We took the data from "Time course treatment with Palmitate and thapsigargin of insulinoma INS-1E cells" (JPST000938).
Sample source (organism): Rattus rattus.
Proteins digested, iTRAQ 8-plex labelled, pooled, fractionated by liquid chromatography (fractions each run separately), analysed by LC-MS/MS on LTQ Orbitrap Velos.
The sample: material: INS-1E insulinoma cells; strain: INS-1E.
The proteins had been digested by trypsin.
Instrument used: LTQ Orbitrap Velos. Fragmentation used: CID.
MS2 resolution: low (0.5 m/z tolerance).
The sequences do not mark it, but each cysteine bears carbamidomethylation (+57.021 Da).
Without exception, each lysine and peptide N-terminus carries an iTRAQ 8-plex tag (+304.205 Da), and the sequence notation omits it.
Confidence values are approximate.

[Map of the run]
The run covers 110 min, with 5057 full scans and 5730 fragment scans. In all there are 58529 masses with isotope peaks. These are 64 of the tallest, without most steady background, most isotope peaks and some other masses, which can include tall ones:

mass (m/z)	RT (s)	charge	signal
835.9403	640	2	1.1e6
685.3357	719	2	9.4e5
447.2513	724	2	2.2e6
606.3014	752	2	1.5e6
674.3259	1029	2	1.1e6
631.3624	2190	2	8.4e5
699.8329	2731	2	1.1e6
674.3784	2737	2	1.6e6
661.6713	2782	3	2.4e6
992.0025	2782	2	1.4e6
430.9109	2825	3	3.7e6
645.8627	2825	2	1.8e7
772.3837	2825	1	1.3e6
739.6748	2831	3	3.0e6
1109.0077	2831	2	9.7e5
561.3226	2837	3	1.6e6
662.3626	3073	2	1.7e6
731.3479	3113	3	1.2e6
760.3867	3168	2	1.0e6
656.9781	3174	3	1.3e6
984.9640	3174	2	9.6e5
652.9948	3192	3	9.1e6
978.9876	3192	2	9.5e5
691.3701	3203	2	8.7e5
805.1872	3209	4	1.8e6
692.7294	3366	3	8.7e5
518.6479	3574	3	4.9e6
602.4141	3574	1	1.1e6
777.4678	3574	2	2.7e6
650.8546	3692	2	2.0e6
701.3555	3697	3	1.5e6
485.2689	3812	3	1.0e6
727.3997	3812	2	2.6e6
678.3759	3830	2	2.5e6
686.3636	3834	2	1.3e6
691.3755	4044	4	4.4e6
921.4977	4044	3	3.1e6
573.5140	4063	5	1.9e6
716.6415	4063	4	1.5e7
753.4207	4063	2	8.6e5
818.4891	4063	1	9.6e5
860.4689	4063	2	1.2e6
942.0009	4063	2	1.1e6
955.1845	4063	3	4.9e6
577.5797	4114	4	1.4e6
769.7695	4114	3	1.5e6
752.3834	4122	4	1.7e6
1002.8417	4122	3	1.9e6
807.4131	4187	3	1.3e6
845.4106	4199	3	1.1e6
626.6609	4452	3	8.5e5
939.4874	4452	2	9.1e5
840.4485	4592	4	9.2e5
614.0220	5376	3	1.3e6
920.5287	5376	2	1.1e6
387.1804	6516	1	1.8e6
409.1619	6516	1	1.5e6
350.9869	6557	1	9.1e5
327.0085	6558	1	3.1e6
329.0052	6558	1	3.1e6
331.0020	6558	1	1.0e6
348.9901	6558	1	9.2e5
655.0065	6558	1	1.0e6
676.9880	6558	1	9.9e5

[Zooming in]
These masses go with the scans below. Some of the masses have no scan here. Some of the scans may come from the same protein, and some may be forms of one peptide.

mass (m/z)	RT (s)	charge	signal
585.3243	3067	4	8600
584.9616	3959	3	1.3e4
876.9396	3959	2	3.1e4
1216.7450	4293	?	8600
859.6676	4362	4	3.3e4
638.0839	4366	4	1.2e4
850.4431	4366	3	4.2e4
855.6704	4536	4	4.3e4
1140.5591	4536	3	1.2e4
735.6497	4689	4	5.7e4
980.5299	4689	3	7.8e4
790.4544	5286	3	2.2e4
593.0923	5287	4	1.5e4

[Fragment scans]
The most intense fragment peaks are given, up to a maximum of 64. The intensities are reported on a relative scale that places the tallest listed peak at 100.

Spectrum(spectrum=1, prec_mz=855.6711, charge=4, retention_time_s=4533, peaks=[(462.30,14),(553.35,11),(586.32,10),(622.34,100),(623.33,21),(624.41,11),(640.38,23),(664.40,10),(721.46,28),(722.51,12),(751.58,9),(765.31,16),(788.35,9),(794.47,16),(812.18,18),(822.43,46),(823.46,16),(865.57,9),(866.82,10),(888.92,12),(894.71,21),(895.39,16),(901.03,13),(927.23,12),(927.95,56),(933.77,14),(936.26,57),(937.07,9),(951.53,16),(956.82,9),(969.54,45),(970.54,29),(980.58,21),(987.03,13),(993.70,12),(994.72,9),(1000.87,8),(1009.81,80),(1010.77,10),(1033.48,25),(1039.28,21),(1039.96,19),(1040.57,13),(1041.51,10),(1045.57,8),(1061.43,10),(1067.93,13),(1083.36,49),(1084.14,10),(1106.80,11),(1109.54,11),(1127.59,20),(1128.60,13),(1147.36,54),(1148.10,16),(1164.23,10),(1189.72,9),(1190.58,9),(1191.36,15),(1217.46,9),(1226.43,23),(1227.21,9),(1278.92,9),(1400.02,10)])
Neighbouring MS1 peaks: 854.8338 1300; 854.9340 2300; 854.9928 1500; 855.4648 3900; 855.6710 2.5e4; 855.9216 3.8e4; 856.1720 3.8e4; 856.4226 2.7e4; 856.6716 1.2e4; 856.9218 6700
Peak identities: [(622.34, "y5"), (1009.81, "b12(2+)"), (936.26, "b11(2+)"), (1147.36, "b14(2+)"), (1083.36, "b13(2+)"), (822.43, "y7"), (969.54, "y8"), (970.54, "y8 M+1"), (721.46, "y6"), (640.38, "b3"), (1226.43, "b16(2+)"), (980.58, "b6"), (623.33, "y5 M+1"), (1127.59, "y10"), (823.46, "y7 M+1"), (951.53, "y8-H2O"), (462.30, "y4"), (1040.57, "y9"), (1128.60, "y10 M+1"), (722.51, "y6 M+1"), (1106.80, "y16(2+)"), (1109.54, "y10-H2O"), (553.35, "b2"), (1041.51, "y9 M+1"), (1400.02, "b19(2+)"), (1164.23, "y17(2+)"), (1190.58, "b15(2+) or b8-H2O"), (956.82, "y22(3+)"), (865.57, "b5"), (1000.87, "b12-H2O(2+)")]
Matches:
* TFSPQDLDDDKFFQSAM[+15.9949]TVCSSLR [0.99]
From: Small ribosomal subunit protein mS39 (Ptcd3, A0A8I6ANU2, Rattus norvegicus)

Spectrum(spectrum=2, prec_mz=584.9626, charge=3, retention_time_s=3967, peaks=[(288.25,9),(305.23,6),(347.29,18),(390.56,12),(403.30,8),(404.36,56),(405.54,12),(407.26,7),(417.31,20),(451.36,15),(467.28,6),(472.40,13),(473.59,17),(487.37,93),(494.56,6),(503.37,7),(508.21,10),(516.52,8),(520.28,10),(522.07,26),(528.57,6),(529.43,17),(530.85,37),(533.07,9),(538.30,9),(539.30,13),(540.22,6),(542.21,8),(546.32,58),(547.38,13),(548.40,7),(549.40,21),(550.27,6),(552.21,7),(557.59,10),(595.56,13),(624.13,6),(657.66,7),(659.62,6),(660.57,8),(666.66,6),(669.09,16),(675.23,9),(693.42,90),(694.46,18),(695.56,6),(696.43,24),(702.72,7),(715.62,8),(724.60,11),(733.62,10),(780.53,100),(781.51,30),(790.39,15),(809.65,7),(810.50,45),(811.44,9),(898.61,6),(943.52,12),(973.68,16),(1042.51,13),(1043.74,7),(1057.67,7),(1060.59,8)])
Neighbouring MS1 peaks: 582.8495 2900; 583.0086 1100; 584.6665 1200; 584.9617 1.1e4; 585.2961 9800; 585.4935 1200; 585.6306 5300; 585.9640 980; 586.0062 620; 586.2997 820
Peak identities: [(780.53, "y6"), (487.37, "b5(2+)"), (693.42, "y5"), (546.32, "y4"), (404.36, "b1"), (810.50, "b4"), (530.85, "b6(2+)"), (781.51, "y6 M+1"), (696.43, "b3"), (549.40, "b2-H2O"), (417.31, "y3"), (694.46, "y5 M+1"), (347.29, "y5(2+)"), (529.43, "y8(2+)"), (669.09, "b8(2+)"), (973.68, "b5"), (547.38, "y4 M+1"), (595.56, "b7-H2O(2+)"), (472.40, "y7(2+)"), (405.54, "b1 M+1"), (943.52, "y7"), (724.60, "b9-H2O(2+)"), (733.62, "b9(2+)"), (520.28, "y8-H2O(2+)"), (675.23, "y10(2+)"), (288.25, "y2"), (811.44, "b4 M+1"), (1060.59, "b6"), (1057.67, "y8"), (550.27, "b2-H2O M+1")]
Matches:
* VYENYSFEELR [0.99]
From: RCR-type E3 ubiquitin transferase (Mycbp2, A0A8I6A2N3, Rattus norvegicus)

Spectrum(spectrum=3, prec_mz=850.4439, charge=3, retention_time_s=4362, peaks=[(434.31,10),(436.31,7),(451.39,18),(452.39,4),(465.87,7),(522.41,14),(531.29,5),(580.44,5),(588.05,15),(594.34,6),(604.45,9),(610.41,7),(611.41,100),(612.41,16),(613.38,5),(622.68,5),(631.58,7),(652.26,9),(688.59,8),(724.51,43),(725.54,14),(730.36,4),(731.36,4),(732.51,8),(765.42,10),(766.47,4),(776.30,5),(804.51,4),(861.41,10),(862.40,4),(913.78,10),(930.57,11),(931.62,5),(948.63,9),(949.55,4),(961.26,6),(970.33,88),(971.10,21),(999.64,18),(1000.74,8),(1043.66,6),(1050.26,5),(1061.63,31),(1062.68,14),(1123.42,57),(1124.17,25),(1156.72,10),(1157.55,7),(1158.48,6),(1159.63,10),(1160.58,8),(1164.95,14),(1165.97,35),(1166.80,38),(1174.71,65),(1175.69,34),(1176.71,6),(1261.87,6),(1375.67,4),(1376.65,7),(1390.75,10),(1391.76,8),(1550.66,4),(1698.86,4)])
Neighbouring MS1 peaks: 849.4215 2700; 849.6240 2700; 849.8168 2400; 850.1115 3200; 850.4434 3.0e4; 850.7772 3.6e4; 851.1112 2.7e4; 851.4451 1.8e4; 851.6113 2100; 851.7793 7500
Peak identities: [(611.41, "y2"), (970.33, "b14(2+)"), (1174.71, "b8"), (724.51, "y3"), (1175.69, "b8 M+1"), (1061.63, "b7"), (999.64, "y5"), (451.39, "y1"), (612.41, "y2 M+1"), (588.05, "b8(2+)"), (725.54, "y3 M+1"), (1062.68, "b7 M+1"), (930.57, "b6-H2O"), (1159.63, "y6"), (913.78, "b13(2+)"), (861.41, "b5"), (1390.75, "b10"), (434.31, "b1"), (1156.72, "b8-H2O"), (948.63, "b6"), (604.45, "b3"), (1160.58, "y6 M+1"), (1000.74, "y5 M+1"), (732.51, "b4"), (1391.76, "b10 M+1"), (688.59, "y8(2+)"), (1157.55, "b8-H2O M+1"), (631.58, "b9(2+)"), (1043.66, "b7-H2O"), (961.26, "b14-H2O(2+)"), (594.34, "y2-NH3"), (1261.87, "b9"), (580.44, "y6(2+)"), (931.62, "b6-H2O M+1"), (1375.67, "y8"), (862.40, "b5 M+1"), (452.39, "y1 M+1"), (949.55, "b6 M+1")]
Matches:
* EGIQESLISECFQICK [0.99]
From: Syntaxin binding protein 5L (Stxbp5l, D3ZU84, Rattus norvegicus)

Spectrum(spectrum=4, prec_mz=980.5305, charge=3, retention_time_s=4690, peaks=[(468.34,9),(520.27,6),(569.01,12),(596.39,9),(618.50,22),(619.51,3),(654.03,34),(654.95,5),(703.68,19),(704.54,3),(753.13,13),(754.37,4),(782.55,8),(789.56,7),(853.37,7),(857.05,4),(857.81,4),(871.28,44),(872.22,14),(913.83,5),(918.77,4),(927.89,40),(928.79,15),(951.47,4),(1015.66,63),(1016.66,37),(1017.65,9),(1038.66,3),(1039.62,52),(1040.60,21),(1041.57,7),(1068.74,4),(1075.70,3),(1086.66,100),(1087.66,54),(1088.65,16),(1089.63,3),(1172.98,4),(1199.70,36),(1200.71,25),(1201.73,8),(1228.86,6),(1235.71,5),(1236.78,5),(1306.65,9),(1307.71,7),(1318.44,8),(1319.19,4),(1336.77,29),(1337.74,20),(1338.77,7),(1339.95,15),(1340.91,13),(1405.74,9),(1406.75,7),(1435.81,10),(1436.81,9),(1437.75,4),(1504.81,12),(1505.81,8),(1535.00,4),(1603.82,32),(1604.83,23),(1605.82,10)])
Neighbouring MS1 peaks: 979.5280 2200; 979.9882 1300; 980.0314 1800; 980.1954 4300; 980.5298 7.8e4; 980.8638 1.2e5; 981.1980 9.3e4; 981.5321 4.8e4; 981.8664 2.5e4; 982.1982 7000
Peak identities: [(1086.66, "y10"), (1015.66, "y9"), (1087.66, "y10 M+1"), (1039.62, "b7"), (871.28, "b14(2+)"), (927.89, "b15(2+)"), (1016.66, "y9 M+1"), (1199.70, "y11"), (654.03, "b10(2+)"), (1603.82, "b13"), (1336.77, "y12"), (1200.71, "y11 M+1"), (1604.83, "b13 M+1"), (618.50, "b9(2+)"), (1040.60, "b7 M+1"), (1337.74, "y12 M+1"), (1339.95, "b23(2+)"), (753.13, "b12(2+)"), (569.01, "b8(2+) or y16(3+)"), (1504.81, "b12"), (1435.81, "y13"), (1306.65, "b10"), (596.39, "b2"), (468.34, "b1"), (1436.81, "y13 M+1"), (1405.74, "b11"), (782.55, "b4 or y23(3+)"), (1505.81, "b12 M+1"), (789.56, "y7"), (1406.75, "b11 M+1"), (1307.71, "b10 M+1"), (520.27, "b7(2+)"), (1236.78, "y24(2+)"), (1235.71, "b9"), (1535.00, "y14"), (951.47, "b6-NH3")]
Matches:
* YQGEADAPVAVVVHIAPESVLIDSR [0.99]
From: Zinc phosphodiesterase ELAC protein 2 (Elac2, Q8CGS5, Rattus norvegicus)

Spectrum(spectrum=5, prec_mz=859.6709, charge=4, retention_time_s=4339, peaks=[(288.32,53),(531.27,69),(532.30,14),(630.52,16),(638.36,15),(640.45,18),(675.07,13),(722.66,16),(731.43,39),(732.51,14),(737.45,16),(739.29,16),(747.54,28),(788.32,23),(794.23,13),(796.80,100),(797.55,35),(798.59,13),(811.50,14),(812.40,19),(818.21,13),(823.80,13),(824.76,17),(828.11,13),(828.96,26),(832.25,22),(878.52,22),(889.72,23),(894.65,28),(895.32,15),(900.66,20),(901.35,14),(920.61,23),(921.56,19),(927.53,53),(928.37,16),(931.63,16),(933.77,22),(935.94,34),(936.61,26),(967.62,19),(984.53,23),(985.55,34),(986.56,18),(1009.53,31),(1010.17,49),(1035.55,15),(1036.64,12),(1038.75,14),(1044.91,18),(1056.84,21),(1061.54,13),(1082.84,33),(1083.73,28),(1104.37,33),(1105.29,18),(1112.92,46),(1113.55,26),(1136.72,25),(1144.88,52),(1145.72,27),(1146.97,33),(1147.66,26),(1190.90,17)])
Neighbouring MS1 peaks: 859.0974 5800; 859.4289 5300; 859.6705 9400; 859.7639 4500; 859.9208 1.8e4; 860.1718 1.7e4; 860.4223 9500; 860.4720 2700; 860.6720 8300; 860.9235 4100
Peak identities: no assignments
Matches: unidentified

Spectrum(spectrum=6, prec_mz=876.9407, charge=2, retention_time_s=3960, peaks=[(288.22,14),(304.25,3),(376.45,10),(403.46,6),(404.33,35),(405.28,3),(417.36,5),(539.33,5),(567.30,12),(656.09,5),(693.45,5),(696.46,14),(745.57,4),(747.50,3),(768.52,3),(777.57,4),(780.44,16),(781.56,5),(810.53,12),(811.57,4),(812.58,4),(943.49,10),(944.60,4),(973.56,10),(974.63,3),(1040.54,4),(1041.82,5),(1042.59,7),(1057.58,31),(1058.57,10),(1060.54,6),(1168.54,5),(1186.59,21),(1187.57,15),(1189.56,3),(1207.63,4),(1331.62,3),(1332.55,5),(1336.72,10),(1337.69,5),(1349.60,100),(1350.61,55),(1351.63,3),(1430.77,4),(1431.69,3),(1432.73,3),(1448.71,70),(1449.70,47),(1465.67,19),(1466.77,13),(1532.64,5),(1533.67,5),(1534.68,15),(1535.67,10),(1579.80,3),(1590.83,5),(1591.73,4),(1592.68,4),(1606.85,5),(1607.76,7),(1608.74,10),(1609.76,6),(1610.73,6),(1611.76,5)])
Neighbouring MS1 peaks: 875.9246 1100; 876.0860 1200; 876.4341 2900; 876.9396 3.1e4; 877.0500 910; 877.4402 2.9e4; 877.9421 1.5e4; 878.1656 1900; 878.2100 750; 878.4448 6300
The same neutral mass as scan 2, in a different charge state and at about the same time. The peaks in common include scan 2's b5, b6, y2, y3, y5, y6, y7 and y8.
Peak identities: [(1349.60, "y10"), (1448.71, "b9-NH3"), (1350.61, "y10 M+1"), (1449.70, "b9-NH3 M+1"), (404.33, "b1"), (1057.58, "y8"), (1186.59, "y9"), (1465.67, "b9"), (780.44, "y6"), (1187.57, "y9 M+1"), (288.22, "y2"), (696.46, "b3"), (1466.77, "b9 M+1"), (567.30, "b2"), (810.53, "b4"), (973.56, "b5"), (943.49, "y7"), (1336.72, "b8"), (1058.57, "y8 M+1"), (376.45, "a1"), (1042.59, "b6-H2O"), (1060.54, "b6"), (1332.55, "y10-NH3"), (781.56, "y6 M+1"), (417.36, "y3"), (539.33, "a2"), (1168.54, "y9-H2O"), (693.45, "y5"), (1337.69, "b8 M+1"), (1207.63, "b7"), (944.60, "y7 M+1"), (811.57, "b4 M+1"), (1040.54, "y8-NH3"), (974.63, "b5 M+1"), (1189.56, "b7-H2O"), (1331.62, "y10-H2O"), (405.28, "b1 M+1")]
Matches:
* VYENYSFEELR [0.99]
From: RCR-type E3 ubiquitin transferase (Mycbp2, A0A8I6A2N3, Rattus norvegicus)

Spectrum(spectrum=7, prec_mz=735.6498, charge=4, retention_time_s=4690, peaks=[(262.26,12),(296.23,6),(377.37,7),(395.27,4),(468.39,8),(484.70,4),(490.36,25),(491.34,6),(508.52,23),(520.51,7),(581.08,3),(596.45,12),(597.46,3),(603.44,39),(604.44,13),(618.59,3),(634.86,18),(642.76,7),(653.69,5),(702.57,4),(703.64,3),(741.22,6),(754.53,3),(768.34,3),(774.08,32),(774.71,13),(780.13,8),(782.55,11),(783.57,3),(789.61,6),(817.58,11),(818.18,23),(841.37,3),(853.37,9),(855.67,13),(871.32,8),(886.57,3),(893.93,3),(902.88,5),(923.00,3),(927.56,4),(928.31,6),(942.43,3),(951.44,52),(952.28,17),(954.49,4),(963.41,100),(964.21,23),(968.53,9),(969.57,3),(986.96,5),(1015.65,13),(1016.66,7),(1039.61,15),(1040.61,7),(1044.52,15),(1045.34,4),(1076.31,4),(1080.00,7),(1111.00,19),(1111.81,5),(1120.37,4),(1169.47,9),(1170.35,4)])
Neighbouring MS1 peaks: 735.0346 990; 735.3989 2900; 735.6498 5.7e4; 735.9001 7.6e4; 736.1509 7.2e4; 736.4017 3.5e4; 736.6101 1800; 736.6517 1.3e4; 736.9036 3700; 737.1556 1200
The same neutral mass as scan 4, in a different charge state and at about the same time. The peaks in common include that scan's b1, b2, b7, b15(2+), y7 and y9.
Peak identities: [(963.41, "b16(2+)"), (951.44, "y18(2+)"), (603.44, "y5"), (490.36, "y4"), (508.52, "y9(2+)"), (1044.52, "y20(2+)"), (1039.61, "b7"), (1015.65, "y9"), (604.44, "y5 M+1"), (596.45, "b2"), (262.26, "y2"), (782.55, "b4"), (817.58, "y15(2+)"), (968.53, "b6"), (853.37, "y16(2+)"), (1169.47, "b20(2+)"), (468.39, "b1"), (1016.66, "y9 M+1"), (1040.61, "b7 M+1"), (377.37, "y3"), (491.34, "y4 M+1"), (789.61, "y7"), (702.57, "y6"), (927.56, "b15(2+)"), (1076.31, "b18(2+)"), (783.57, "b4 M+1"), (969.57, "b6 M+1"), (754.53, "a4"), (597.46, "b2 M+1")]
Matches:
* YQGEADAPVAVVVHIAPESVLIDSR [0.99]
From: Zinc phosphodiesterase ELAC protein 2 (Elac2, Q8CGS5, Rattus norvegicus)

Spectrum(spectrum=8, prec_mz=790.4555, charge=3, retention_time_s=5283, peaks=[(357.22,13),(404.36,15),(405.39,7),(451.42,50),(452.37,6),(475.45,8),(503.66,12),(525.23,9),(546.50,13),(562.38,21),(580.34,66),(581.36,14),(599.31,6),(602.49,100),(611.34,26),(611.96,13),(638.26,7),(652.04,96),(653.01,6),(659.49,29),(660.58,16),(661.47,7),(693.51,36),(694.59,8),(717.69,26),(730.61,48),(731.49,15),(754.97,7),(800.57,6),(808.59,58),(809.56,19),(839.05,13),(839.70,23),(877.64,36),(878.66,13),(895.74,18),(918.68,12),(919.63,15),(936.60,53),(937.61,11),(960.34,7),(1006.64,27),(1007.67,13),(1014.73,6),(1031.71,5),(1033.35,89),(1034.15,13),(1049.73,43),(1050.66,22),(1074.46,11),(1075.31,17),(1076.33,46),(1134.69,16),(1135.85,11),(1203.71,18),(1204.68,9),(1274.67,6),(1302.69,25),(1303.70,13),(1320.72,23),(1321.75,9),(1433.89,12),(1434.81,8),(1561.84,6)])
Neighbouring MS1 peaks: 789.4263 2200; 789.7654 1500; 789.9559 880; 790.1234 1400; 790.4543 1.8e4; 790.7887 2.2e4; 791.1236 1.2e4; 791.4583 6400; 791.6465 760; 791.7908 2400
Peak identities: [(602.49, "b9-H2O(2+)"), (652.04, "b10-H2O(2+)"), (580.34, "y2"), (808.59, "y4"), (936.60, "y5"), (451.42, "y1"), (730.61, "b5"), (1049.73, "y6"), (877.64, "b6"), (693.51, "y3"), (659.49, "b4"), (1006.64, "b7"), (717.69, "b11(2+)"), (611.34, "b9(2+)"), (1320.72, "b10"), (1050.66, "y6 M+1"), (562.38, "y2-H2O"), (809.56, "y4 M+1"), (895.74, "b14(2+)"), (1203.71, "b9-H2O"), (1134.69, "b8"), (660.58, "b4 M+1"), (404.36, "b1"), (731.49, "b5 M+1"), (919.63, "y5-NH3"), (581.36, "y2 M+1"), (878.66, "b6 M+1"), (546.50, "b3"), (1007.67, "b7 M+1"), (839.05, "b13(2+)"), (1433.89, "b11"), (918.68, "y5-H2O"), (937.61, "y5 M+1"), (1135.85, "b8 M+1"), (1204.68, "b9-H2O M+1"), (1321.75, "b10 M+1"), (475.45, "b2"), (1434.81, "b11 M+1"), (694.59, "y3 M+1"), (960.34, "b15(2+)"), (1561.84, "b12"), (452.37, "y1 M+1"), (1031.71, "y6-H2O")]
Matches:
* VAALAFEQSVLQDLEK [0.99]
From: RAB36, member RAS oncogene family (Rab36, A0ABK0L3X9, Rattus norvegicus)

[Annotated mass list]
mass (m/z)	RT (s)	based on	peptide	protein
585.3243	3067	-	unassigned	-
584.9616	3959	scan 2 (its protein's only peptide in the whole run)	VYENYSFEELR	Mycbp2 (rests on one peptide)
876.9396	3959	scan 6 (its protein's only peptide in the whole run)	VYENYSFEELR	Mycbp2 (rests on one peptide)
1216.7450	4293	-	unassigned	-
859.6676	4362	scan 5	unassigned	-
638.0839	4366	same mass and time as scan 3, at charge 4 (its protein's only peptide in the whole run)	EGIQESLISECFQICK	Stxbp5l (rests on one peptide)
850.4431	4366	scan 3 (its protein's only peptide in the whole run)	EGIQESLISECFQICK	Stxbp5l (rests on one peptide)
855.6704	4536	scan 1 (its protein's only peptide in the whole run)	TFSPQDLDDDKFFQSAM[+15.9949]TVCSSLR	Ptcd3 (rests on one peptide)
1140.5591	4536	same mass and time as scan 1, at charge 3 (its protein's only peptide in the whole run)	TFSPQDLDDDKFFQSAM[+15.9949]TVCSSLR	Ptcd3 (rests on one peptide)
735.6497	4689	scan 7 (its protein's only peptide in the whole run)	YQGEADAPVAVVVHIAPESVLIDSR	Elac2 (rests on one peptide)
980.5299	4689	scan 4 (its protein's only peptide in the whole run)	YQGEADAPVAVVVHIAPESVLIDSR	Elac2 (rests on one peptide)
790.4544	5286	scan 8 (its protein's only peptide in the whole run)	VAALAFEQSVLQDLEK	Rab36 (rests on one peptide)
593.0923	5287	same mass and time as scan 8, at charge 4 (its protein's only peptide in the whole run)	VAALAFEQSVLQDLEK	Rab36 (rests on one peptide)